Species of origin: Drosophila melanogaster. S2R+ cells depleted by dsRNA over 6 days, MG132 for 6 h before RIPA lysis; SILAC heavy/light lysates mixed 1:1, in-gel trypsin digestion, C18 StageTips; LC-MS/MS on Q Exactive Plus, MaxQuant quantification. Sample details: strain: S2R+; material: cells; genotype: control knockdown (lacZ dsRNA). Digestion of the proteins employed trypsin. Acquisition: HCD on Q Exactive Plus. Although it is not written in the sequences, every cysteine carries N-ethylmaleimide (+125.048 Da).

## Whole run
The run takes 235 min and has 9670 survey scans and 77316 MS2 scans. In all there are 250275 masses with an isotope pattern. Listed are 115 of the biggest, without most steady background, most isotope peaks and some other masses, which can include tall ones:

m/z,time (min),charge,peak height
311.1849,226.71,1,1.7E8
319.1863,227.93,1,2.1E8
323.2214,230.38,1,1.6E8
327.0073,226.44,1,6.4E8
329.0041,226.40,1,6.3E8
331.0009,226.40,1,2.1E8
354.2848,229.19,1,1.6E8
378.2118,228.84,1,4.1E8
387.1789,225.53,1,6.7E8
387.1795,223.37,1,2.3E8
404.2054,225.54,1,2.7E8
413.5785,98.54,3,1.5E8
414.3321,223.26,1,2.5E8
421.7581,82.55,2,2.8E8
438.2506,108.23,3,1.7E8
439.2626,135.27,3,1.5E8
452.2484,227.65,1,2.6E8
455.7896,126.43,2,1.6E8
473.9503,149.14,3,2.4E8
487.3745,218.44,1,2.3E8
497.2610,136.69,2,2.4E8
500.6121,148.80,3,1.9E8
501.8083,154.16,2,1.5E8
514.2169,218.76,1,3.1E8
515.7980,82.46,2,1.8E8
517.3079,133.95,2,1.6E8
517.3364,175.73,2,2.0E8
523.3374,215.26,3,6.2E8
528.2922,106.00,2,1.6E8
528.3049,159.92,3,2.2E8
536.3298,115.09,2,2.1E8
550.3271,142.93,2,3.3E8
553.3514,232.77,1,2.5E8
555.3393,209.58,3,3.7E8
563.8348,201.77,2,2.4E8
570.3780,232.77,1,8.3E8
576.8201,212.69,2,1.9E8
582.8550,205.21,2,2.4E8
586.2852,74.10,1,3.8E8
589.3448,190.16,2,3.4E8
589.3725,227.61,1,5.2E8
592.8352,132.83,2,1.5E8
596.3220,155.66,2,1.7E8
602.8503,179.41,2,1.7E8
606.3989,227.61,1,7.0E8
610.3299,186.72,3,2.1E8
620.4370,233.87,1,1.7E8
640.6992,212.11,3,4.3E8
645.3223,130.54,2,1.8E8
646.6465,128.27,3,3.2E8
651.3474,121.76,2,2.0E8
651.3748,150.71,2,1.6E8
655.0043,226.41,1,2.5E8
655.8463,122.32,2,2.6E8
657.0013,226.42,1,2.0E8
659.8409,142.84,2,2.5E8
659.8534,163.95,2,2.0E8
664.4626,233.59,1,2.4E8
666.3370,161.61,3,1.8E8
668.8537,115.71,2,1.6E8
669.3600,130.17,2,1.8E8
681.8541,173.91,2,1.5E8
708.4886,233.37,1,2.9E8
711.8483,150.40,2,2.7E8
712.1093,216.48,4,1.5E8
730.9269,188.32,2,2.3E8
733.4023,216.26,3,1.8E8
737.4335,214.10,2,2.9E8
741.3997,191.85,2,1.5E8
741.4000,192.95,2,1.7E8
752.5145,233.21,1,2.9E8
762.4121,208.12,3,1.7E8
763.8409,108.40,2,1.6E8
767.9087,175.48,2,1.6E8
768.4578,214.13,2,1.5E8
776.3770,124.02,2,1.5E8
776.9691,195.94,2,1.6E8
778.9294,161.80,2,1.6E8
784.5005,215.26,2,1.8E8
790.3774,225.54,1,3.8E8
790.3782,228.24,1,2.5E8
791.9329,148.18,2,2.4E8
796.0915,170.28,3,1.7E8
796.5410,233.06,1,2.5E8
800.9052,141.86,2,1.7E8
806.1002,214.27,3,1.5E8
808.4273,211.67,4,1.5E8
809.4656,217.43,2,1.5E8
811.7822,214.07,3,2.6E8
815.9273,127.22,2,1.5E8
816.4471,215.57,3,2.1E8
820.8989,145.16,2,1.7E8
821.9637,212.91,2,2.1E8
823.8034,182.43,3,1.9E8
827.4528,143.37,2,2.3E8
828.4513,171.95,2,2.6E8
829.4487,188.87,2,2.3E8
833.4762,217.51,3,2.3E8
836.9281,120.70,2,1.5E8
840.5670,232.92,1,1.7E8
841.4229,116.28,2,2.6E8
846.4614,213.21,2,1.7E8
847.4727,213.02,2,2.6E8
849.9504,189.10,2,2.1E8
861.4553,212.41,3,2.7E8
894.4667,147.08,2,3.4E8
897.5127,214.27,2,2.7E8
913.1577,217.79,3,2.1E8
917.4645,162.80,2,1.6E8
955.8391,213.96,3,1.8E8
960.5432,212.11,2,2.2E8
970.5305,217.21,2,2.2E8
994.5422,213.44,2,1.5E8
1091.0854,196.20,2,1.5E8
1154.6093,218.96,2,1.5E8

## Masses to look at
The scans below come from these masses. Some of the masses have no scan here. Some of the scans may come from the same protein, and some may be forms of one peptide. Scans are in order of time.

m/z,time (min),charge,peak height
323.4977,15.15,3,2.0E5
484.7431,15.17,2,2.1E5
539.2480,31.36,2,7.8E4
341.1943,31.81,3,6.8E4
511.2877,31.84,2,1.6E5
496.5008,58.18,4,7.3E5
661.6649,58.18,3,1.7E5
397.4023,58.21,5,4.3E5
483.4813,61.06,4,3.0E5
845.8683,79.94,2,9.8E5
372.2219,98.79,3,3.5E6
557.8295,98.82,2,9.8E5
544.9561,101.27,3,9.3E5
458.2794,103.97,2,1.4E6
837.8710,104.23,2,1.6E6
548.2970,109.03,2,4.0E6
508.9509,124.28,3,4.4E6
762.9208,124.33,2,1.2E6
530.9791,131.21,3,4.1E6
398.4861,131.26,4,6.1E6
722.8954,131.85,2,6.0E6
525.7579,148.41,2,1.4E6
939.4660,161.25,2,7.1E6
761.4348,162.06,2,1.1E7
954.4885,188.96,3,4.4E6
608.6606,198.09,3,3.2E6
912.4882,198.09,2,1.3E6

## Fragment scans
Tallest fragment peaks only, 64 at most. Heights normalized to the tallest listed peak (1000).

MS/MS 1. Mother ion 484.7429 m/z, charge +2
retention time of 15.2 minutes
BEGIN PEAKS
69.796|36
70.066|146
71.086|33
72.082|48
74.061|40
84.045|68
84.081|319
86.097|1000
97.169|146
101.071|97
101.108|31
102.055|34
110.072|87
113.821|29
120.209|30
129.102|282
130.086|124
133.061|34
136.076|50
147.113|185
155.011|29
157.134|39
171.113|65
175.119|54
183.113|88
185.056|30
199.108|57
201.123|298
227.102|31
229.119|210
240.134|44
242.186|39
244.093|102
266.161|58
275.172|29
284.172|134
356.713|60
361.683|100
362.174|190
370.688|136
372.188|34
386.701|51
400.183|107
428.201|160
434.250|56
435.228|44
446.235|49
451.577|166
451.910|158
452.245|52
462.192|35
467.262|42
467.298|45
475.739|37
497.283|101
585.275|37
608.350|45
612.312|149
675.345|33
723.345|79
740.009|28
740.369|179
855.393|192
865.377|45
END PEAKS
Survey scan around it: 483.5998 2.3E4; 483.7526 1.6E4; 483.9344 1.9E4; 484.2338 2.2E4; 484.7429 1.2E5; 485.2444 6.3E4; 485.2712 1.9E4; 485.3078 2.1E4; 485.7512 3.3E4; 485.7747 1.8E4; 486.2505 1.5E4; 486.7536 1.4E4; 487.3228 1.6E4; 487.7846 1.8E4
Fragment matches: y(1) (147.113) | y(2) (284.172) | y(4) (497.283) | y(5) (612.312) | y(6) (740.369) | y(6)++ (370.688) | y(7) (855.393) | y(7)++ (428.201) | b(2) (229.119) | y(1)-H2O (129.102) | y(1)-NH3 (130.086) | y(2)-H2O (266.161) | y(6)-NH3 (723.345) | y(6)-H2O++ (361.683) | y(6)-NH3++ (362.174) | a(2) (201.123) | prec-H2O++ (475.739) | DQ internal (244.093) | V immonium (72.082) | Q-NH3 immonium (84.045) | K-NH3 immonium (84.081) | L/I immonium (86.097) | Q immonium (101.071) | K immonium (101.108) | H immonium (110.072)
Rank 1: LDQDNVHK (99%)
Source protein: GST-containing FLYWCH zinc-finger protein (gfzf, Q6NP69)

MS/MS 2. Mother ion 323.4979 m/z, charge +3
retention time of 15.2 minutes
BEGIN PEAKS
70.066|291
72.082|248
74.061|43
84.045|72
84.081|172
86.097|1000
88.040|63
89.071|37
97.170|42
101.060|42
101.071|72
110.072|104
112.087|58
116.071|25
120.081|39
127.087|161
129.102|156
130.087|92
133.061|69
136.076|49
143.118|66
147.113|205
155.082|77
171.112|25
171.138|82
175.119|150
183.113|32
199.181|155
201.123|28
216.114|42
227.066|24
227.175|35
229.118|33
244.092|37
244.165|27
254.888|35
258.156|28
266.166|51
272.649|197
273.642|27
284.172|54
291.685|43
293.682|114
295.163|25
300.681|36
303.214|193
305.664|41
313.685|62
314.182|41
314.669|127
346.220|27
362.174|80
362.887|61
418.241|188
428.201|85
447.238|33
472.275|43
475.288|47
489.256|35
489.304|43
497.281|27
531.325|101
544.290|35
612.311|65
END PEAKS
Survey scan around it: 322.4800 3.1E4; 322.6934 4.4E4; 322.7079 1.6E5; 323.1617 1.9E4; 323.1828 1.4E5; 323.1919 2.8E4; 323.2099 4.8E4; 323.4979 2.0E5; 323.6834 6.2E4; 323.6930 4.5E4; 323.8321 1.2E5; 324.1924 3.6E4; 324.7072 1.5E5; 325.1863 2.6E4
Same neutral mass as scan 1, in a different charge state and at about the same time. Shared peaks include scan 1's b(2), y(1), y(2), y(4), y(5) and y(7)++.
Fragment matches: y(1) (147.113) | y(1)++ (74.061) | y(2) (284.172) | y(4) (497.281) | y(5) (612.311) | y(7)++ (428.201) | b(2) (229.118) | y(1)-H2O (129.102) | y(1)-NH3 (130.087) | y(6)-NH3++ (362.174) | a(2) (201.123) | V immonium (72.082) | Q-NH3 immonium (84.045) | K-NH3 immonium (84.081) | L/I immonium (86.097) | D immonium (88.040) | Q immonium (101.071) | H immonium (110.072)
Rank 1: LDQDNVHK (99%)
Source protein: GST-containing FLYWCH zinc-finger protein (gfzf, Q6NP69)

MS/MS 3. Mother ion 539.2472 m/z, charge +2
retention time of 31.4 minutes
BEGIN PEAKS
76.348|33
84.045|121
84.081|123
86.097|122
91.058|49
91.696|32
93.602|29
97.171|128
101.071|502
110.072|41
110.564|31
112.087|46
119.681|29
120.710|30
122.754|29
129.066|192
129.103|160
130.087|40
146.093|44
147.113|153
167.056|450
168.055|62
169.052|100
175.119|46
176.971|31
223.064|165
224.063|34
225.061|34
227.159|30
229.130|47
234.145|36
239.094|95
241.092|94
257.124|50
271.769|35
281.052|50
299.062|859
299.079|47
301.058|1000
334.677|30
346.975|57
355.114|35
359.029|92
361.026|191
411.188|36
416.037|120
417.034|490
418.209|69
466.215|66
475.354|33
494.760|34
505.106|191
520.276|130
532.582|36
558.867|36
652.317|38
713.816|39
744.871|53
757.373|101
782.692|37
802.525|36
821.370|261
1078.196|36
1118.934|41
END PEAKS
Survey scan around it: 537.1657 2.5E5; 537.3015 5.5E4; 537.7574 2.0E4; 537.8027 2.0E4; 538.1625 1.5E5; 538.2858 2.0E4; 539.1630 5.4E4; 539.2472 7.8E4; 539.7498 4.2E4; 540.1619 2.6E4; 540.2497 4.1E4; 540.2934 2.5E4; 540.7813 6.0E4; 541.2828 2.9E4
Fragment matches: y(1) (147.113) | y(2) (234.145) | y(7) (821.370) | y(7)++ (411.188) | b(2) (129.066) | b(3) (257.124) | y(1)-H2O (129.103) | y(1)-NH3 (130.087) | y(7)-CH4SO (757.373) | y(8)-H2O++ (466.215) | a(2) (101.071) | a(3) (229.130) | Q-NH3 immonium (84.045) | K-NH3 immonium (84.081) | L/I immonium (86.097)
Rank 1: GAQPDM[Oxidation]DLSK (90%)
Source protein: GST-containing FLYWCH zinc-finger protein (gfzf, Q6NP69)

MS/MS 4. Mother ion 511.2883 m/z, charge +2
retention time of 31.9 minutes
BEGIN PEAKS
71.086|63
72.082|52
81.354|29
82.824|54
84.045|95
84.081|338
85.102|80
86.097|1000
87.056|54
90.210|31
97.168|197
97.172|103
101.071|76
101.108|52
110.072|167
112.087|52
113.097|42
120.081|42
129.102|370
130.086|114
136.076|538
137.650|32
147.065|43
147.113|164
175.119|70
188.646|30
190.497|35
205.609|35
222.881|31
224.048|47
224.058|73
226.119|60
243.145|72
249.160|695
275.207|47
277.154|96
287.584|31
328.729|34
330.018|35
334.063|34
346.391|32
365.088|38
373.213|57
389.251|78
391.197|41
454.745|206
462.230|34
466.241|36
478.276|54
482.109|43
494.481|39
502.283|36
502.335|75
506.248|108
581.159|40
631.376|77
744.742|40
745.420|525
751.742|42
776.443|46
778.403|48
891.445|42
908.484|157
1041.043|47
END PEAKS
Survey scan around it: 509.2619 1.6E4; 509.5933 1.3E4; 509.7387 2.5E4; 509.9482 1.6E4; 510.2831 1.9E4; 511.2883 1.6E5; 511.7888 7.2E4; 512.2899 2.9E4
Fragment matches: y(1) (147.113) | y(2) (275.207) | y(3) (389.251) | y(4) (502.335) | y(5) (631.376) | y(6) (745.420) | y(6)++ (373.213) | y(7) (908.484) | y(7)++ (454.745) | b(2) (277.154) | b(3) (391.197) | y(1)-H2O (129.102) | y(1)-NH3 (130.086) | a(2) (249.160) | prec-H2O++ (502.283) | NK internal (243.145) | E-H2O immonium (84.045) | K-NH3 immonium (84.081) | L/I immonium (86.097) | N immonium (87.056) | K immonium (101.108) | Y immonium (136.076)
Rank 1: LYNEINKK (99%)
Source protein: GST-containing FLYWCH zinc-finger protein (gfzf, Q6NP69)

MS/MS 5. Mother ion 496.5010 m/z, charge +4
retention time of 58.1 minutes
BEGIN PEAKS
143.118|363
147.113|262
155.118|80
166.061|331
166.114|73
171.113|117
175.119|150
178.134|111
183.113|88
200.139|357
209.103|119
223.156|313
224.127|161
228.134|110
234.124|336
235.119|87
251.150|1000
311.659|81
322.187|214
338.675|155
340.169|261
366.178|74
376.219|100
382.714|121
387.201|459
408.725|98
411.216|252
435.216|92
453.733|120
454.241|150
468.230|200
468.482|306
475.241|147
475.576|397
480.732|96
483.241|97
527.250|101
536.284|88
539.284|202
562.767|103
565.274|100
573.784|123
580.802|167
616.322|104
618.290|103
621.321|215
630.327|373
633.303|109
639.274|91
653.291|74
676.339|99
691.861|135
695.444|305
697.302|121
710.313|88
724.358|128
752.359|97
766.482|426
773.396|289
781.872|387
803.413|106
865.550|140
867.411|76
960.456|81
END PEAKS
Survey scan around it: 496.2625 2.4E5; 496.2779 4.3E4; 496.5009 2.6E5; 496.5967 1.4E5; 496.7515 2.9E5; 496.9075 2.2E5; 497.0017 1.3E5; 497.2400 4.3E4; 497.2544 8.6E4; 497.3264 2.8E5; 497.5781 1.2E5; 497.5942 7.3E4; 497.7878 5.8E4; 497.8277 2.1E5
Fragment matches: y(1) (147.113) | y(4) (376.219) | y(5) (539.284) | y(6) (676.339) | y(6)++ (338.675) | y(7) (773.396) | y(7)++ (387.201) | y(10)++ (580.802) | y(11)++ (616.322) | y(11)+++ (411.216) | y(13)++ (724.358) | y(13)+++ (483.241) | y(14)++ (781.872) | y(17)++++ (468.230) | b(2) (251.150) | b(3) (322.187) | b(5) (536.284) | b(7) (752.359) | b(9) (960.456) | b(9)++ (480.732) | y(2)-H2O (200.139) | a(2) (223.156) | y(17)++++ iso1 (468.482)
Rank 1: LHAVDTDAHIHPHYSAAK (99%)
Source protein: GST-containing FLYWCH zinc-finger protein (gfzf, Q6NP69)

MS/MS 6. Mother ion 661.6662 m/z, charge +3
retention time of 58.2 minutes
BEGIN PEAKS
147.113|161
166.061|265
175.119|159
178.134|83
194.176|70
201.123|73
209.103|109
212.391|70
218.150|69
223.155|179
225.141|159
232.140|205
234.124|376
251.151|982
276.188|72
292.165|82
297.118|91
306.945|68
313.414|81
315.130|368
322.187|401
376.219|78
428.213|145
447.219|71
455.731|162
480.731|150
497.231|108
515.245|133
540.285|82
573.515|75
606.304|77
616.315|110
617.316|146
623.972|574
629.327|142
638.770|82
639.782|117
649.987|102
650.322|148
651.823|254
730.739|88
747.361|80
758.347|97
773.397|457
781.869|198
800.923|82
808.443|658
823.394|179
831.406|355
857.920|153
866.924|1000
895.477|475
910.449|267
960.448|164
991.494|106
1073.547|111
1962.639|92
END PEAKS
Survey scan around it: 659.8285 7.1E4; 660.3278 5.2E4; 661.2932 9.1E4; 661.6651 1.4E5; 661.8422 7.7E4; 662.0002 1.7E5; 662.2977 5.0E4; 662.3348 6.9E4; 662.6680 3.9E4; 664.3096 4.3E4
Same neutral mass as scan 5, in a different charge state and at about the same time. The peaks in common include that scan's b(3), b(9), b(9)++, y(1), y(4), y(7), y(11)++ and y(14)++.
Fragment matches: y(1) (147.113) | y(2) (218.150) | y(4) (376.219) | y(7) (773.397) | y(8) (910.449) | y(8)++ (455.731) | y(11)++ (616.315) | y(14)++ (781.869) | y(15)++ (831.406) | y(16)++ (866.924) | y(17)+++ (623.972) | b(2) (251.151) | b(3) (322.187) | b(8) (823.394) | b(9) (960.448) | b(9)++ (480.731) | b(10) (1073.547) | y(2)-NH3 (201.123) | y(8)-NH3++ (447.219) | y(16)-H2O++ (857.920) | a(2) (223.155) | HA internal (209.103)
Rank 1: LHAVDTDAHIHPHYSAAK (99%)
Source protein: GST-containing FLYWCH zinc-finger protein (gfzf, Q6NP69)

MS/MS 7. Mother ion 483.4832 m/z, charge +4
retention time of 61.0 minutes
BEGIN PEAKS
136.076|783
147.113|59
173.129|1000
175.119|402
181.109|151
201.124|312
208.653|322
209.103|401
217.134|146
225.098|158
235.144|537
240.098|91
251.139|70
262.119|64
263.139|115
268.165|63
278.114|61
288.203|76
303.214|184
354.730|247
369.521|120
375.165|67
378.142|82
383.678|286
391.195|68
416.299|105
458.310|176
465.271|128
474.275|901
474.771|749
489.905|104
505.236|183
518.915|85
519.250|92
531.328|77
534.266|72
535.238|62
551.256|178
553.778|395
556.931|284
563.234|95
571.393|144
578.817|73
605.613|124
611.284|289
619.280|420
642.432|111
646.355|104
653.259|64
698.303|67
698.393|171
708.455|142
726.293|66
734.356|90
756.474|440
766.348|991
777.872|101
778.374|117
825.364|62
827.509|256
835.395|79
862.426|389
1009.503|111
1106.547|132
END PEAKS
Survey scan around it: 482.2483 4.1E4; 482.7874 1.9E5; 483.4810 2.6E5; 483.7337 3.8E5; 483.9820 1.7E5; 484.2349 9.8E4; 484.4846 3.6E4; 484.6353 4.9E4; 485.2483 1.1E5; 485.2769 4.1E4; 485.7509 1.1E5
Fragment matches: y(1) (175.119) | y(2) (303.214) | y(3) (416.299) | y(3)++ (208.653) | y(4) (531.328) | y(5) (646.355) | y(7) (862.426) | y(8) (1009.503) | y(9) (1106.547) | y(9)++ (553.778) | y(9)+++ (369.521) | y(12)++ (734.356) | y(12)+++ (489.905) | y(13)++ (777.872) | y(13)+++ (518.915) | y(14)+++ (556.931) | y(15)+++ (611.284) | b(2) (263.139) | b(7) (825.364) | a(2) (235.144) | Y immonium (136.076) | y(13)+++ iso1 (519.250) | y(13)++ iso1 (778.374)
Rank 1: VYNSHSHPFSEDDIKR (99%)
Source protein: GST-containing FLYWCH zinc-finger protein (gfzf, Q6NP69)

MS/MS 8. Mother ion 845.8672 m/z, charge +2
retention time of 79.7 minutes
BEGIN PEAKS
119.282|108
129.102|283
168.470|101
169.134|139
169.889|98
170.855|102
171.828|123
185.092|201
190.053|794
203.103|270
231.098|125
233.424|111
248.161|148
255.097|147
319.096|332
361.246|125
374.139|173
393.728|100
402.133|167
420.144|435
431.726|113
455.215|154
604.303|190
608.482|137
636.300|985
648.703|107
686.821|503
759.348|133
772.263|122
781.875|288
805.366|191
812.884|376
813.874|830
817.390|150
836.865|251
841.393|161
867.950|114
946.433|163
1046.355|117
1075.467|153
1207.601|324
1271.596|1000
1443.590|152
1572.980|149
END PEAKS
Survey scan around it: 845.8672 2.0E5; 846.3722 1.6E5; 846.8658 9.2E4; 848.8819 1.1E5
Fragment matches: y(2) (248.161) | y(3) (361.246) | y(7) (817.390) | y(8) (946.433) | y(9) (1075.467) | y(11) (1271.596) | y(11)++ (636.300) | y(12)++ (686.821) | b(1) (190.053) | b(2) (319.096) | b(3) (420.144) | b(12) (1443.590) | y(1)-H2O (129.102) | y(11)-CH4SO (1207.601) | y(11)-CH4SO++ (604.303) | b(2)-CH4SO (255.097) | b(3)-H2O (402.133) | prec-CH4SO++ (813.874) | prec-H2O++ (836.865) | ET-CO internal (203.103) | ET internal (231.098) | PVEE internal (455.215)
Rank 1: [Acetyl]-M[Oxidation]ETPVEEHGM[Oxidation]DLTK (99%)
Source protein: GST-containing FLYWCH zinc-finger protein (gfzf, Q6NP69)

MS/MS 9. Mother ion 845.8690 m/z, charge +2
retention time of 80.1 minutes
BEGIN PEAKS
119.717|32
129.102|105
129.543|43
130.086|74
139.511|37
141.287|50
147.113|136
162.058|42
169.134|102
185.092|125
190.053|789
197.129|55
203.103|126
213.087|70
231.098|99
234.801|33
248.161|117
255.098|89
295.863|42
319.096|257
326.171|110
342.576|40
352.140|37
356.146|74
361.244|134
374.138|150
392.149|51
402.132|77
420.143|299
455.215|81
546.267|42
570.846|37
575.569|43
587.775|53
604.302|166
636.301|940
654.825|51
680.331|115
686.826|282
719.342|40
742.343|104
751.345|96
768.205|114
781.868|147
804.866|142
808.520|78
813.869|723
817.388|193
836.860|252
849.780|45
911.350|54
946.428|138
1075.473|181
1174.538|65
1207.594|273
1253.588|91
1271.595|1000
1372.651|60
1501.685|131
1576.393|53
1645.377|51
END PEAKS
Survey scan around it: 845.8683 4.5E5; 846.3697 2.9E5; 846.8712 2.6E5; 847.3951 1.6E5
The same precursor as scan 8 and at about the same time. Shared peaks include scan 8's y(2), y(3), y(7), y(8), y(9), y(11), y(11)++ and y(12)++.
Fragment matches: y(1) (147.113) | y(2) (248.161) | y(3) (361.244) | y(6) (680.331) | y(7) (817.388) | y(8) (946.428) | y(9) (1075.473) | y(10) (1174.538) | y(10)++ (587.775) | y(11) (1271.595) | y(11)++ (636.301) | y(12) (1372.651) | y(12)++ (686.826) | y(13) (1501.685) | y(13)++ (751.345) | b(1) (190.053) | b(2) (319.096) | b(3) (420.143) | y(1)-H2O (129.102) | y(1)-NH3 (130.086) | y(11)-CH4SO (1207.594) | y(11)-H2O (1253.588) | y(11)-CH4SO++ (604.302) | y(12)-CH4SO++ (654.825) | y(13)-CH4SO++ (719.342) | y(13)-H2O++ (742.343) | b(2)-CH4SO (255.098) | b(3)-CH4SO (356.146) | b(3)-H2O (402.132) | a(1) (162.058) | a(3) (392.149) | prec-CH4SO++ (813.869) | prec-H2O++ (836.860) | PV-CO internal (169.134) | PV internal (197.129) | ET-CO internal (203.103) | ET-H2O internal (213.087) | ET internal (231.098) | PVE internal (326.171) | PVEE internal (455.215)
Rank 1: [Acetyl]-M[Oxidation]ETPVEEHGM[Oxidation]DLTK (99%)
Source protein: GST-containing FLYWCH zinc-finger protein (gfzf, Q6NP69)

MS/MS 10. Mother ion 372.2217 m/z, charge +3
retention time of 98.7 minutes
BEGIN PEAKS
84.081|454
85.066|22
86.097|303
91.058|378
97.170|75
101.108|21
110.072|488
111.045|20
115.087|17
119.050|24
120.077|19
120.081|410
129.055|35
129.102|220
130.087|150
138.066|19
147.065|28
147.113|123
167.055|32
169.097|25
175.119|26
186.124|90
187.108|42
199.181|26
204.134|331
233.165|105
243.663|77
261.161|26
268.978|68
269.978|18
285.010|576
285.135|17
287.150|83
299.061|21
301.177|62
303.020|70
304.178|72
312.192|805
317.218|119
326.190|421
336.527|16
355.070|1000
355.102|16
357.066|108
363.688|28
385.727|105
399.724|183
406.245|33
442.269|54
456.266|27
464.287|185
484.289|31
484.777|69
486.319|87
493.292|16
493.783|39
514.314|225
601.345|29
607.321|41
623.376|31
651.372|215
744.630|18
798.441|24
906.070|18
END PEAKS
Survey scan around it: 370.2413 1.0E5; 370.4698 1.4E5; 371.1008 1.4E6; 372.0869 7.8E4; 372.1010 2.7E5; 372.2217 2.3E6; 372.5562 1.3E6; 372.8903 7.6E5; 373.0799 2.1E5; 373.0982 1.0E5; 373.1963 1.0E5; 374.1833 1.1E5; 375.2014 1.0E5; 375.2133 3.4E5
Fragment matches: y(1) (147.113) | y(2) (204.134) | y(3) (317.218) | y(4) (464.287) | y(5) (601.345) | y(5)++ (301.177) | y(7)++ (406.245) | b(2) (304.178) | b(4) (514.314) | b(5) (651.372) | b(5)++ (326.190) | b(6) (798.441) | b(6)++ (399.724) | b(7)++ (456.266) | b(8)++ (484.777) | y(1)-H2O (129.102) | y(1)-NH3 (130.087) | y(2)-H2O (186.124) | y(2)-NH3 (187.108) | b(2)-NH3 (287.150) | a(4) (486.319) | a(5) (623.376) | FI-CO internal (233.165) | FI internal (261.161) | HF internal (285.135) | K-NH3 immonium (84.081) | L/I immonium (86.097) | K immonium (101.108) | H immonium (110.072) | F immonium (120.081)
Rank 1: FRPLHFIGK (99%)
Source protein: GST-containing FLYWCH zinc-finger protein (gfzf, Q6NP69)

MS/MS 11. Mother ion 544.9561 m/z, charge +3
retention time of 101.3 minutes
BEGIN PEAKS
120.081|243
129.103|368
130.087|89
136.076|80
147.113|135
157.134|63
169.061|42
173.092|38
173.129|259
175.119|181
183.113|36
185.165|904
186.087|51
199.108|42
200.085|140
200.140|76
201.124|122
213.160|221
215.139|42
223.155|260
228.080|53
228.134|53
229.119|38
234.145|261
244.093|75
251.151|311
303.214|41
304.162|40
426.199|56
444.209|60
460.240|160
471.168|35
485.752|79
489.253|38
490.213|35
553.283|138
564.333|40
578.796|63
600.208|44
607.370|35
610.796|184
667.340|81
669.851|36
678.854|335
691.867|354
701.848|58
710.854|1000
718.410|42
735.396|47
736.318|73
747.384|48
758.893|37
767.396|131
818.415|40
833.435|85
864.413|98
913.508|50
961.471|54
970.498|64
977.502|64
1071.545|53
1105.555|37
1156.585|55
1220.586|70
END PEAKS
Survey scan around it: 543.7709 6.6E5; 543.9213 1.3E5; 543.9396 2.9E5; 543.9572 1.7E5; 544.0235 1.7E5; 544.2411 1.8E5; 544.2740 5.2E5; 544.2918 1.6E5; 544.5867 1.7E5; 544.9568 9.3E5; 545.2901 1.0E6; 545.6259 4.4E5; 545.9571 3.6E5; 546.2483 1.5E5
Fragment matches: y(1) (147.113) | y(2) (234.145) | y(4) (460.240) | y(6) (736.318) | y(7) (864.413) | y(8) (977.502) | y(8)++ (489.253) | y(10) (1105.555) | y(10)++ (553.283) | y(11) (1220.586) | y(11)++ (610.796) | y(12)++ (667.340) | y(13)++ (710.854) | y(14)++ (767.396) | b(2) (213.160) | y(1)-H2O (129.103) | y(1)-NH3 (130.087) | y(3)-H2O++ (173.092) | y(13)-CH4SO++ (678.854) | y(13)-H2O++ (701.848) | y(14)-CH4SO++ (735.396) | b(11)-NH3 (1156.585) | b(11)-NH3++ (578.796) | a(2) (185.165) | IS-CO internal (173.129) | IS-H2O internal (183.113) | IS internal (201.124) | ID internal (229.119) | DGA internal (244.093)
Rank 1: VISIDGAIKM[Oxidation]EPESK (99%)
Source protein: GST-containing FLYWCH zinc-finger protein (gfzf, Q6NP69)
Probably co-isolated: HLPTLTHDELTTVR [z=3] - y(1) (175.119) | b(2) (251.151) | y(6) (718.410) | y(7) (833.435) | y(8) (970.498) | y(9) (1071.545)

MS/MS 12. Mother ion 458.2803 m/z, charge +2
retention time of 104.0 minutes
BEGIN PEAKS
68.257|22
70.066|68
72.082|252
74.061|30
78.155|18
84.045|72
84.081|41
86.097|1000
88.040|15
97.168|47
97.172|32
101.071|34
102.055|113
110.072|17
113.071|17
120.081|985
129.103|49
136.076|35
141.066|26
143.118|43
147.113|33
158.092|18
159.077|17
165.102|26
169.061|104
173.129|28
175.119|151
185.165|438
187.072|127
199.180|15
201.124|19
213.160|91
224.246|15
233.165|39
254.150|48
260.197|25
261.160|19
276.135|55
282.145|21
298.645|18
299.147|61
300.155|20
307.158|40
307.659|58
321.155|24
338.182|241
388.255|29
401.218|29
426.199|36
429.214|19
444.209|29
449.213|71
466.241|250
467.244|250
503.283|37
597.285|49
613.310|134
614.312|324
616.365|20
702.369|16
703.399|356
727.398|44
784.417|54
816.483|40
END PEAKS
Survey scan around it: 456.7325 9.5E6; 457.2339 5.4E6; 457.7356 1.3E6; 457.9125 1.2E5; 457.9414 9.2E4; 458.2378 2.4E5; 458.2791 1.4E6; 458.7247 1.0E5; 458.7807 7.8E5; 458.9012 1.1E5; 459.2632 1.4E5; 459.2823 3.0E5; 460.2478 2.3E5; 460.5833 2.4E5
Relative to scan 11, the neutral mass is about 717.30 Da lighter. The peaks in common include that scan's b(2) and y(1). Moved by the same mass: that scan's y(8) to 260.197 (y(2) here), y(10) to 388.255 (y(4) here), y(11) to 503.283 (y(5) here).
Fragment matches: y(1) (147.113) | y(2) (260.197) | y(4) (388.255) | y(5) (503.283) | y(6) (616.365) | y(7) (703.399) | y(8) (816.483) | b(2) (213.160) | y(1)-H2O (129.103) | a(2) (185.165) | V immonium (72.082) | K-NH3 immonium (84.081) | L/I immonium (86.097) | D immonium (88.040)
Rank 1: VISIDGAIK (85%); else IVSIDGAIK (5%)
Source protein: GST-containing FLYWCH zinc-finger protein (gfzf, Q6NP69)

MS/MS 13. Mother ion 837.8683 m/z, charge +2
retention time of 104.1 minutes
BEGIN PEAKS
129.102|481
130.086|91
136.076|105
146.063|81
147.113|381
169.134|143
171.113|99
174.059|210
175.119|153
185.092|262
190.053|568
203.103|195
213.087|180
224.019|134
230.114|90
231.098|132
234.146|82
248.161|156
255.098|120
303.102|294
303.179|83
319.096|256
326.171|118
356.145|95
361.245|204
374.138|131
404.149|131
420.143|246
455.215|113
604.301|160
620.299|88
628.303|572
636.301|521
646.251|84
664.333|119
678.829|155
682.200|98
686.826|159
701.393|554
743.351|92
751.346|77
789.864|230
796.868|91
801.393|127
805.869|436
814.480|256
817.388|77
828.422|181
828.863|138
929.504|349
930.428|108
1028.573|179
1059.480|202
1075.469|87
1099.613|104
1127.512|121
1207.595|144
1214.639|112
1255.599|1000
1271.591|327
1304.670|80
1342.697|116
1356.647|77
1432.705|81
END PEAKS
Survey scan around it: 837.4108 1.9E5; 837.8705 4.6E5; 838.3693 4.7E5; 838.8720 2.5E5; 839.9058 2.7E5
Relative to scan 8, this peptide measures about 16.00 Da lighter. Recurring here: scan 8's b(1), b(2), b(3), y(2) and y(3). Moved by the same mass, divided by the ion's charge: that scan's y(7) to 801.393, y(8) to 930.428, y(9) to 1059.480, y(11) to 1255.599, y(11)++ to 628.303.
Fragment matches: y(1) (147.113) | y(2) (248.161) | y(3) (361.245) | y(6) (664.333) | y(7) (801.393) | y(8) (930.428) | y(9) (1059.480) | y(11) (1255.599) | y(11)++ (628.303) | y(12) (1356.647) | y(12)++ (678.829) | y(13)++ (743.351) | b(1) (190.053) | b(2) (319.096) | b(3) (420.143) | y(1)-H2O (129.102) | y(1)-NH3 (130.086) | b(2)-CH4SO (255.098) | b(3)-CH4SO (356.145) | prec-CH4SO++ (805.869) | prec-H2O++ (828.863) | PVE internal (326.171) | PVEE internal (455.215)
Rank 1: [Acetyl]-M[Oxidation]ETPVEEHGMDLTK (99%)
Source protein: GST-containing FLYWCH zinc-finger protein (gfzf, Q6NP69)

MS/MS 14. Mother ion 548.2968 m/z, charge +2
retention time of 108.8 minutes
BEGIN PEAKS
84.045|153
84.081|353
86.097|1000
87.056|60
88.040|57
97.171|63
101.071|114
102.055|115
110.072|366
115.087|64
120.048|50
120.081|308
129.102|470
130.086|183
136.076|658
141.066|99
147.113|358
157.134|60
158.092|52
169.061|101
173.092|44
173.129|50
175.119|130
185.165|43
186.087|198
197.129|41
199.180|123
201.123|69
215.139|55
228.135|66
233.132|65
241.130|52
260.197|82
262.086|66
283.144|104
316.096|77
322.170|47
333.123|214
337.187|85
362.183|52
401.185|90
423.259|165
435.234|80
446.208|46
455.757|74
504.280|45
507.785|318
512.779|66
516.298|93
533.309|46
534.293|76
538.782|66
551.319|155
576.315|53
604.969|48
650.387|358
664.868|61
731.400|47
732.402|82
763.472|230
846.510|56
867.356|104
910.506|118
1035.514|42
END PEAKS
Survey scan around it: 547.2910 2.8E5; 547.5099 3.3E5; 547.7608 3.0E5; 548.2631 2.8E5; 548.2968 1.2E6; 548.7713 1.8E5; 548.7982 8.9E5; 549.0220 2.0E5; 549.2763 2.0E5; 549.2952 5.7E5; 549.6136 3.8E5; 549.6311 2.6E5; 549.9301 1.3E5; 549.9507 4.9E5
Fragment matches: y(1) (147.113) | y(2) (260.197) | y(3) (423.259) | y(4) (551.319) | y(5) (650.387) | y(6) (763.472) | y(7) (910.506) | y(7)++ (455.757) | y(8)++ (512.779) | b(2) (186.087) | b(3) (333.123) | b(4) (446.208) | y(1)-H2O (129.102) | y(1)-NH3 (130.086) | y(4)-H2O (533.309) | y(4)-NH3 (534.293) | y(7)-CH4SO (846.510) | b(2)-NH3 (169.061) | b(3)-NH3 (316.096) | a(2) (158.092) | prec-CH4SO++ (516.298) | VQ internal (228.135) | NM[Oxidation] internal (262.086) | IVQY internal (504.280) | Q-NH3 immonium (84.045) | K-NH3 immonium (84.081) | L/I immonium (86.097) | N immonium (87.056) | Q immonium (101.071) | Y immonium (136.076)
Rank 1: ANM[Oxidation]IVQYLK (99%)
Source protein: GST-containing FLYWCH zinc-finger protein (gfzf, Q6NP69)

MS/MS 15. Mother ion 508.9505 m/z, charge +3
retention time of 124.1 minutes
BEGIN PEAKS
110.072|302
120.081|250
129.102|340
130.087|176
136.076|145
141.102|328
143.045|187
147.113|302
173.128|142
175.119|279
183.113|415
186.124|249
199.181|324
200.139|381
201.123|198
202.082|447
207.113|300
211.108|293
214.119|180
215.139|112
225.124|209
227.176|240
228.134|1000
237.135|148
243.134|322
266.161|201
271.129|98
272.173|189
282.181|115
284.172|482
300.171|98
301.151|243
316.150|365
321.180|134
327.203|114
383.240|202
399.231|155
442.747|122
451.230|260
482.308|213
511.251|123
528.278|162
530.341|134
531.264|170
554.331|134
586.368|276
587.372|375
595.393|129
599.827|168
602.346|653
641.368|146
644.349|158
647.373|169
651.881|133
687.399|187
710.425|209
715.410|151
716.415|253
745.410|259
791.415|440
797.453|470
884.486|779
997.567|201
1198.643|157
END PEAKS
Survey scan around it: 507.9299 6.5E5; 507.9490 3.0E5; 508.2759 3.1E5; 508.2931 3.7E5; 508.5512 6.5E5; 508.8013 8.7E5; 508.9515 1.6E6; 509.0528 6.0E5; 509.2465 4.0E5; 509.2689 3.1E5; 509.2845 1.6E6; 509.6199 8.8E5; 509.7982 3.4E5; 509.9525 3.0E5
Fragment matches: y(1) (147.113) | y(2) (284.172) | y(3) (383.240) | y(4) (482.308) | y(5) (595.393) | y(6) (710.425) | y(7) (797.453) | y(7)++ (399.231) | y(8) (884.486) | y(8)++ (442.747) | y(9) (997.567) | y(11) (1198.643) | y(11)++ (599.827) | b(2) (228.134) | b(3) (327.203) | b(5) (528.278) | b(6) (641.368) | y(1)-H2O (129.102) | y(1)-NH3 (130.087) | y(2)-H2O (266.161) | b(2)-NH3 (211.108) | b(5)-NH3 (511.251) | a(2) (200.139) | NVS internal (301.151) | SDI internal (316.150) | H immonium (110.072)
Rank 1: LNVSNISSDIVVHK (99%)
Source protein: GST-containing FLYWCH zinc-finger protein (gfzf, Q6NP69)

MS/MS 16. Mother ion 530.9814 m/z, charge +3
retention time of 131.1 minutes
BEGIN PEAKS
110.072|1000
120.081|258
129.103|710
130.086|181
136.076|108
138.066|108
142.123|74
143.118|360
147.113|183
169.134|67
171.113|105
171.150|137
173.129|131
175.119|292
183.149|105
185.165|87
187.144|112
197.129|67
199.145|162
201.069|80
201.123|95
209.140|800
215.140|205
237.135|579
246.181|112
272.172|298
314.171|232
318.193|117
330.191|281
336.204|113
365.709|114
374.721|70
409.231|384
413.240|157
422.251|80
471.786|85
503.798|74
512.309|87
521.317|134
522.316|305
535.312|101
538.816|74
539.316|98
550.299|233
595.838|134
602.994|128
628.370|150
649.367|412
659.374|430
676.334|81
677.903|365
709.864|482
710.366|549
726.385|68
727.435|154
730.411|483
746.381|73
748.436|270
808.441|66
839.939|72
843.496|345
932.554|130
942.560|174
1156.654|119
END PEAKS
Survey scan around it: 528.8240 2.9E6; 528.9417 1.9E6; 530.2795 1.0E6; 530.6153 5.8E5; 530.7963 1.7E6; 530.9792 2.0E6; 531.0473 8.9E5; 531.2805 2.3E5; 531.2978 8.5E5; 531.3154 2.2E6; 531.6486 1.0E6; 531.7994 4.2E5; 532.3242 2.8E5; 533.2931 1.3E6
Fragment matches: y(1) (175.119) | y(2) (272.172) | y(3) (409.231) | y(4) (522.316) | y(5) (659.374) | y(5)++ (330.191) | y(6) (730.411) | y(6)++ (365.709) | y(7) (843.496) | y(7)++ (422.251) | y(8) (942.560) | y(8)++ (471.786) | y(9)++ (521.317) | y(10) (1156.654) | y(11)++ (628.370) | y(12)++ (677.903) | y(13)++ (727.435) | b(2) (237.135) | b(3) (336.204) | b(5) (550.299) | b(6) (649.367) | b(7) (748.436) | b(7)++ (374.721) | b(9) (932.554) | b(10)++ (535.312) | b(3)-H2O (318.193) | a(2) (209.140) | VV-CO internal (171.150) | VV internal (199.145) | VVD internal (314.171) | VVVD internal (413.240) | H immonium (110.072)
Rank 1: HVVVDVVLAHIHPR (99%)
Source protein: GST-containing FLYWCH zinc-finger protein (gfzf, Q6NP69)

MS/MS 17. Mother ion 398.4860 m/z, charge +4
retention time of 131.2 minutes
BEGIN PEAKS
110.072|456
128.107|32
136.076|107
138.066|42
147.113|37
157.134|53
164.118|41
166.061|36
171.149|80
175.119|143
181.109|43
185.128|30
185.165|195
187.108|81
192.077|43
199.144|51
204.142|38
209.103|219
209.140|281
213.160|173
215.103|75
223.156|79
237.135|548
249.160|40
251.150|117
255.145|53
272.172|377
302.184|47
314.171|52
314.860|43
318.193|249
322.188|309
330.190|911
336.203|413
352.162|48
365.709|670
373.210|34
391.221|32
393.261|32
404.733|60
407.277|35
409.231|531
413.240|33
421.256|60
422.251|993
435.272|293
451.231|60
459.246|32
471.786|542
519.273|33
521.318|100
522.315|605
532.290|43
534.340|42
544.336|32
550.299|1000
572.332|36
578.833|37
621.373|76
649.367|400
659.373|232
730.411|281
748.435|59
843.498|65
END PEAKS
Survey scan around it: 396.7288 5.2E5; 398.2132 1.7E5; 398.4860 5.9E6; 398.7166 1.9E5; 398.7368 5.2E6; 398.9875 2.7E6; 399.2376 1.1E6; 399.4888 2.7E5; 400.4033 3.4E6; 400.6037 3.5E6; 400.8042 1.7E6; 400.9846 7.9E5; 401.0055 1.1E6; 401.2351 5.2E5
Same neutral mass as scan 16, in a different charge state and at about the same time. Recurring here: scan 16's y(5), y(5)++, y(6), y(6)++, y(7), y(7)++, y(8)++ and y(9)++.
Fragment matches: y(1) (175.119) | y(2) (272.172) | y(3) (409.231) | y(4) (522.315) | y(5) (659.373) | y(5)++ (330.190) | y(6) (730.411) | y(6)++ (365.709) | y(7) (843.498) | y(7)++ (422.251) | y(8)++ (471.786) | y(8)+++ (314.860) | y(9)++ (521.318) | y(10)++ (578.833) | b(2) (237.135) | b(3) (336.203) | b(4) (435.272) | b(5) (550.299) | b(6) (649.367) | b(7) (748.435) | y(2)-NH3 (255.145) | y(3)-H2O (391.221) | b(3)-H2O (318.193) | b(5)-H2O (532.290) | a(2) (209.140) | a(4) (407.277) | a(6) (621.373) | LA-CO internal (157.134) | VV-CO internal (171.149) | AH-CO internal (181.109) | LA internal (185.128) | VL-CO internal (185.165) | VD-CO internal (187.108) | VV internal (199.144) | AH internal (209.103) | VL internal (213.160) | VD internal (215.103) | HI-CO internal (223.156) | HI internal (251.150) | VVD internal (314.171) | LAH internal (322.188) | VVVD internal (413.240) | VLAH internal (421.256) | AHIH internal (459.246) | H immonium (110.072)
Rank 1: HVVVDVVLAHIHPR (99%)
Source protein: GST-containing FLYWCH zinc-finger protein (gfzf, Q6NP69)

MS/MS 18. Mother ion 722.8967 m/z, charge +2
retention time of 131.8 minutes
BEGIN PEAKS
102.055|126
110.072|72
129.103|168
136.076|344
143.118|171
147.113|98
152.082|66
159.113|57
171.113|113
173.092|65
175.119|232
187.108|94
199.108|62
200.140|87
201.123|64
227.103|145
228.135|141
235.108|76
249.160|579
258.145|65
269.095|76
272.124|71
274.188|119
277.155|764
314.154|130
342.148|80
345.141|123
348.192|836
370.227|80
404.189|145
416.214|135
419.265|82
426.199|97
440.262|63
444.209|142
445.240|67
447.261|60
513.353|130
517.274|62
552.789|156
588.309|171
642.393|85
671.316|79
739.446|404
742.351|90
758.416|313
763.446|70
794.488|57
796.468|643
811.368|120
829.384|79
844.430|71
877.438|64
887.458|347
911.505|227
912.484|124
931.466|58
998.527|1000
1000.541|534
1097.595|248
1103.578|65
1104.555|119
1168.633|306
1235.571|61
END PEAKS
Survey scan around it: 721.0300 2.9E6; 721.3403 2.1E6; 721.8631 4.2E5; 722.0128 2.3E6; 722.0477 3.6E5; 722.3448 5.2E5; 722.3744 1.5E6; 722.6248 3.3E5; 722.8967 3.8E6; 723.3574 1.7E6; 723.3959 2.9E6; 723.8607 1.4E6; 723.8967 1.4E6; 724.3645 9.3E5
Fragment matches: y(1) (175.119) | y(2) (274.188) | y(6) (642.393) | y(7) (739.446) | y(7)++ (370.227) | y(8) (796.468) | y(10) (998.527) | y(11) (1097.595) | y(12) (1168.633) | b(2) (277.155) | b(3) (348.192) | b(4) (447.261) | a(2) (249.160) | a(4) (419.265) | AV-CO internal (143.118) | VS-CO internal (159.113) | AV internal (171.113) | VS internal (187.108) | SL internal (201.123) | YA internal (235.108) | AVS internal (258.145) | Y immonium (136.076)
Rank 1: LYAVSDGPPSLAVR (99%)
Source protein: GST-containing FLYWCH zinc-finger protein (gfzf, Q6NP69)
Probably co-isolated: ATDGVIEGIAIGGDR [z=2] - b(2) (173.092) | b(4) (345.141) | y(4) (404.189) | b(5) (444.209) | y(5) (517.274) | y(6) (588.309) | y(8) (758.416) | y(9) (887.458) | y(10) (1000.541)

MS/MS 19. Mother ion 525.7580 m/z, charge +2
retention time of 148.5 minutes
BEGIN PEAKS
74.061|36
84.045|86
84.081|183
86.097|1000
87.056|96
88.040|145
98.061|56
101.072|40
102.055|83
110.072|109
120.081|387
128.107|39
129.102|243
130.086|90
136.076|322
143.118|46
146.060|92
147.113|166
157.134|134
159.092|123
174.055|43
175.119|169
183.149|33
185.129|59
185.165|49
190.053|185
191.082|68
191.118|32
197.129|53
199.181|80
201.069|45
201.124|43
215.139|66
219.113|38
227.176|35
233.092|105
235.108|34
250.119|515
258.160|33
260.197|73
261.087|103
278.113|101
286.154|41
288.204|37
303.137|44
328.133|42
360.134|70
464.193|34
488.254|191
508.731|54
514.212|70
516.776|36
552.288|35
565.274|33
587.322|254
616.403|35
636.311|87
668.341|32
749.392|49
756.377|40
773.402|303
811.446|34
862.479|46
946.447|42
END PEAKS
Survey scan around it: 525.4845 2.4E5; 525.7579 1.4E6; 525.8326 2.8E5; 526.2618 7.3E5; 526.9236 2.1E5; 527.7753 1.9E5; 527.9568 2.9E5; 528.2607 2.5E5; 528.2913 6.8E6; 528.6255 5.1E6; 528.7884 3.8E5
Fragment matches: y(1) (147.113) | y(2) (260.197) | y(3) (488.254) | y(4) (587.322) | y(5) (773.402) | b(2) (278.113) | b(3) (464.193) | y(1)-H2O (129.102) | y(1)-NH3 (130.086) | y(5)-NH3 (756.377) | b(2)-NH3 (261.087) | a(1) (87.056) | a(2) (250.119) | WV-CO internal (258.160) | WV internal (286.154) | VC internal (328.133) | WVC internal (514.212) | K-NH3 immonium (84.081) | L/I immonium (86.097) | Y immonium (136.076) | W immonium (159.092)
Rank 1: NYWVCIK (99%)
Source protein: GST-containing FLYWCH zinc-finger protein (gfzf, Q6NP69)

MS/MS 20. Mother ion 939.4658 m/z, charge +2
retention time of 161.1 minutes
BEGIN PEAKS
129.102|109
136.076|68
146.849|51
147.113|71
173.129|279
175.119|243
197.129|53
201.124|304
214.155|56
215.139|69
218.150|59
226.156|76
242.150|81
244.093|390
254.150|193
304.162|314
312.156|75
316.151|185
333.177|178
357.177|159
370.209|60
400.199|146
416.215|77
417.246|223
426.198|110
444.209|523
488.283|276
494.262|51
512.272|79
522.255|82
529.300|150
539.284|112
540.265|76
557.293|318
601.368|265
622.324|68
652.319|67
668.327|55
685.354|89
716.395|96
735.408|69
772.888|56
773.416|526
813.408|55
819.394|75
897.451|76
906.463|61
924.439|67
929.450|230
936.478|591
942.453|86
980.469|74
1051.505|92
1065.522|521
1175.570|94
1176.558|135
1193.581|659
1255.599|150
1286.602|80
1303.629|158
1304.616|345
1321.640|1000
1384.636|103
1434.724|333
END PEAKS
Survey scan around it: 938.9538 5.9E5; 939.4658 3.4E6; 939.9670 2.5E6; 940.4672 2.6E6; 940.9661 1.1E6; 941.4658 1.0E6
Fragment matches: y(1) (175.119) | y(2) (304.162) | y(3) (417.246) | y(4) (488.283) | y(5) (601.368) | y(6) (716.395) | y(7) (773.416) | y(8) (936.478) | y(9) (1065.522) | y(10) (1193.581) | y(11) (1321.640) | y(12) (1434.724) | b(2) (201.124) | b(3) (316.151) | b(4) (444.209) | b(5) (557.293) | b(6) (685.354) | b(7) (813.408) | b(8) (942.453) | y(10)-H2O (1175.570) | y(10)-NH3 (1176.558) | y(11)-H2O (1303.629) | y(11)-NH3 (1304.616) | y(11)-H2O++ (652.319) | y(13)-H2O++ (772.888) | b(4)-H2O (426.198) | b(5)-H2O (539.284) | b(5)-NH3 (540.265) | b(6)-NH3 (668.327) | b(8)-H2O (924.439) | a(2) (173.129) | a(4) (416.215) | a(5) (529.300) | QI-CO internal (214.155) | QI internal (242.150) | DQ internal (244.093) | LDQ internal (357.177) | QIQ internal (370.209) | Y immonium (136.076)
Rank 1: SLDQIQQEYGDLAIER (99%)
Source protein: GST-containing FLYWCH zinc-finger protein (gfzf, Q6NP69)

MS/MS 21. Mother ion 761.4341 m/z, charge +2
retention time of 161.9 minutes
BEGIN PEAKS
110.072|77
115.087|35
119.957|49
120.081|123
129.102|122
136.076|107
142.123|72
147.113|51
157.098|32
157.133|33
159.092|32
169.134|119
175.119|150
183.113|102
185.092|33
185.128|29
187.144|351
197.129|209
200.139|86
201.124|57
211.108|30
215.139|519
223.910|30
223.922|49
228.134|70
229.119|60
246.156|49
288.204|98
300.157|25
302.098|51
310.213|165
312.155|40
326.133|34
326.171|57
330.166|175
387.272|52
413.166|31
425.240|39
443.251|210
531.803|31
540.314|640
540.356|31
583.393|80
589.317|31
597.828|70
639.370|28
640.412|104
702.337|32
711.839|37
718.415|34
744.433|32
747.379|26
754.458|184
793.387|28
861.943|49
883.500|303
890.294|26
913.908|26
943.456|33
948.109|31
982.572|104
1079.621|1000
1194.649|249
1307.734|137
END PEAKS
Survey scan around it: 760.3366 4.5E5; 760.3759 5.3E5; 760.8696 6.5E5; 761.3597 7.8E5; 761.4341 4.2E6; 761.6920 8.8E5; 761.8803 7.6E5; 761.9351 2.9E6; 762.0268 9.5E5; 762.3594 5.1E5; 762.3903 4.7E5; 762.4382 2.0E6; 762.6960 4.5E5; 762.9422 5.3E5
Fragment matches: y(1) (175.119) | y(2) (288.204) | y(3) (387.272) | y(5) (583.393) | y(6) (640.412) | y(7) (754.458) | y(8) (883.500) | y(9) (982.572) | y(10) (1079.621) | y(10)++ (540.314) | y(11) (1194.649) | y(11)++ (597.828) | y(12) (1307.734) | b(2) (215.139) | b(4) (443.251) | b(6) (639.370) | y(10)-NH3++ (531.803) | y(11)-NH3++ (589.317) | b(2)-H2O (197.129) | b(3)-H2O (310.213) | b(4)-H2O (425.240) | a(2) (187.144) | LD-CO internal (201.124) | LD internal (229.119) | DPV internal (312.155) | LDP internal (326.171) | TLD internal (330.166)
Rank 1: ITLDPVENGPVVLR (99%)
Source protein: GST-containing FLYWCH zinc-finger protein (gfzf, Q6NP69)

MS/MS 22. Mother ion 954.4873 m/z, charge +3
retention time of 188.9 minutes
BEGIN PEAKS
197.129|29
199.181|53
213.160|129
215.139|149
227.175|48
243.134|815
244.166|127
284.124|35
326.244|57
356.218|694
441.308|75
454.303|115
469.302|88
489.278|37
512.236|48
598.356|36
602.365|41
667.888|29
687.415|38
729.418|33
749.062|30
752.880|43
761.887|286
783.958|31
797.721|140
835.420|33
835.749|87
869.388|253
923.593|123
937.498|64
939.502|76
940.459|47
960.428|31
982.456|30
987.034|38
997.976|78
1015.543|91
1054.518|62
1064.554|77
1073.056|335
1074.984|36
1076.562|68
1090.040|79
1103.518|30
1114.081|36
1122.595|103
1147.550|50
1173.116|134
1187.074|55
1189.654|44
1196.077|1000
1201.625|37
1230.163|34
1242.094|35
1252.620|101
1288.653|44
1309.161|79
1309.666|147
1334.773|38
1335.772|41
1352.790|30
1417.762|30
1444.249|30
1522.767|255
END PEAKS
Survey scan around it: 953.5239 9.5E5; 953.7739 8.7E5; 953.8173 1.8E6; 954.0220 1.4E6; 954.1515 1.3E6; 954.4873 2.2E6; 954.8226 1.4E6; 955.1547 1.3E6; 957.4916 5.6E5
Fragment matches: y(2) (244.166) | y(4) (454.303) | y(7) (729.418) | y(10) (1064.554) | y(11) (1201.625) | y(12) (1288.653) | y(14) (1522.767) | y(14)++ (761.887) | y(17)++ (940.459) | y(18)++ (997.976) | y(19)++ (1054.518) | y(20)++ (1090.040) | y(21)++ (1147.550) | y(22)++ (1196.077) | y(23)++ (1252.620) | y(23)+++ (835.420) | y(24)++ (1309.161) | b(2) (243.134) | b(3) (356.218) | b(4) (469.302) | y(14)-H2O++ (752.880) | y(22)-H2O++ (1187.074) | a(2) (215.139) | a(4) (441.308) | IL-CO internal (199.181) | IL internal (227.175) | PDA internal (284.124) | PDALD internal (512.236) | y(23)+++ iso1 (835.749) | y(24)++ iso1 (1309.666)
Rank 1: IEILPDALDELDPHSHTAYSSTPLPK isolated at M+2 (99%)
Source protein: GST-containing FLYWCH zinc-finger protein (gfzf, Q6NP69)

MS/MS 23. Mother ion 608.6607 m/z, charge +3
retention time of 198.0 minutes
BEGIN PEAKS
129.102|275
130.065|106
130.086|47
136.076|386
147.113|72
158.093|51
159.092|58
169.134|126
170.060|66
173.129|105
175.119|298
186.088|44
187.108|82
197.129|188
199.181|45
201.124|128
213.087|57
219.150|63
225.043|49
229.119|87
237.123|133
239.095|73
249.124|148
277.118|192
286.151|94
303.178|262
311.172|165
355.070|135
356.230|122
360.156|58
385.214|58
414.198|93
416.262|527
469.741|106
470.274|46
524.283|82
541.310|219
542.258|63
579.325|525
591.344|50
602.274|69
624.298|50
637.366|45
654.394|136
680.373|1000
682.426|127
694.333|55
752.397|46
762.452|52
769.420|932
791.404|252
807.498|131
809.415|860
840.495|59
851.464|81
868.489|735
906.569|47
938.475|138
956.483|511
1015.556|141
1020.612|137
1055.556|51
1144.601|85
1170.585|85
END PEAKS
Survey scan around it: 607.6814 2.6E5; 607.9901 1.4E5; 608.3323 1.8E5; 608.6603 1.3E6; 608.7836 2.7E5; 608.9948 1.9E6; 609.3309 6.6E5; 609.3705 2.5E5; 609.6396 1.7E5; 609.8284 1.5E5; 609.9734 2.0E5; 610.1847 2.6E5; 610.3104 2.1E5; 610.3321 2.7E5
Fragment matches: y(1) (175.119) | y(2) (303.178) | y(3) (416.262) | y(4) (579.325) | y(5) (680.373) | y(6) (809.415) | y(7) (956.483) | y(8) (1055.556) | y(9) (1170.585) | b(3) (356.230) | b(4) (470.274) | b(5) (541.310) | b(6) (654.394) | b(7) (769.420) | b(7)++ (385.214) | b(8) (868.489) | b(9) (1015.556) | b(10) (1144.601) | y(1)-NH3 (158.093) | y(2)-NH3 (286.151) | y(6)-H2O (791.404) | y(7)-H2O (938.475) | y(7)-H2O++ (469.741) | b(5)-NH3 (524.283) | b(6)-NH3 (637.366) | b(7)-NH3 (752.397) | b(8)-NH3 (851.464) | a(8) (840.495) | NA internal (186.088) | LD-CO internal (201.124) | LD internal (229.119) | FE-CO internal (249.124) | FE internal (277.118) | NALD internal (414.198) | Y immonium (136.076)
Rank 1: KVQNALDVFETYLQR (99%)
Source protein: GST-containing FLYWCH zinc-finger protein (gfzf, Q6NP69)

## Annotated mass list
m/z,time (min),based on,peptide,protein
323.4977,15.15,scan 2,LDQDNVHK,gfzf
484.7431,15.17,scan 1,LDQDNVHK,gfzf
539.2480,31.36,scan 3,GAQPDM[Oxidation]DLSK,gfzf
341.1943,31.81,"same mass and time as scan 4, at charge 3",LYNEINKK,gfzf
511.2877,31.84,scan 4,LYNEINKK,gfzf
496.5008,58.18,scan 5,LHAVDTDAHIHPHYSAAK,gfzf
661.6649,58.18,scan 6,LHAVDTDAHIHPHYSAAK,gfzf
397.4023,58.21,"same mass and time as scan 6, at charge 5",LHAVDTDAHIHPHYSAAK,gfzf
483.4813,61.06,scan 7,VYNSHSHPFSEDDIKR,gfzf
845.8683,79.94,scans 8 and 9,[Acetyl]-M[Oxidation]ETPVEEHGM[Oxidation]DLTK,gfzf
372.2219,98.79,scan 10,FRPLHFIGK,gfzf
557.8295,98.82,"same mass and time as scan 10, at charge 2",FRPLHFIGK,gfzf
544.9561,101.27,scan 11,VISIDGAIKM[Oxidation]EPESK,gfzf
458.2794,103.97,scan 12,VISIDGAIK,gfzf
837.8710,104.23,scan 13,[Acetyl]-M[Oxidation]ETPVEEHGMDLTK,gfzf
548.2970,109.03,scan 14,ANM[Oxidation]IVQYLK,gfzf
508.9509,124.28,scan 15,LNVSNISSDIVVHK,gfzf
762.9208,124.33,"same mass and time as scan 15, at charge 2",LNVSNISSDIVVHK,gfzf
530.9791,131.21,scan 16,HVVVDVVLAHIHPR,gfzf
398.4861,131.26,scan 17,HVVVDVVLAHIHPR,gfzf
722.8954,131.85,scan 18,LYAVSDGPPSLAVR,gfzf
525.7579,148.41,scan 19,NYWVCIK,gfzf
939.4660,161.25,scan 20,SLDQIQQEYGDLAIER,gfzf
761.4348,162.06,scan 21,ITLDPVENGPVVLR,gfzf
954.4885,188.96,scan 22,IEILPDALDELDPHSHTAYSSTPLPK isolated at M+2,gfzf
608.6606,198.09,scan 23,KVQNALDVFETYLQR,gfzf
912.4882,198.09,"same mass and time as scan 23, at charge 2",KVQNALDVFETYLQR,gfzf

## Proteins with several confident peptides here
- Scans 1, 2, 3, 4, 5, 6, 7, 8, 9, 10, 11, 12, 13, 14, 15, 16, 17, 18, 19, 20, 21, 22 and 23: 18 peptides of GST-containing FLYWCH zinc-finger protein (gfzf, Q6NP69). These scans cover residues 1-14, 76-89, 219-236, 412-425, 449-456, 505-528, 538-563, 584-593, 624-630, 657-672, 674-681, 688-726, 814-827 and 940-954 of its 1045 residues.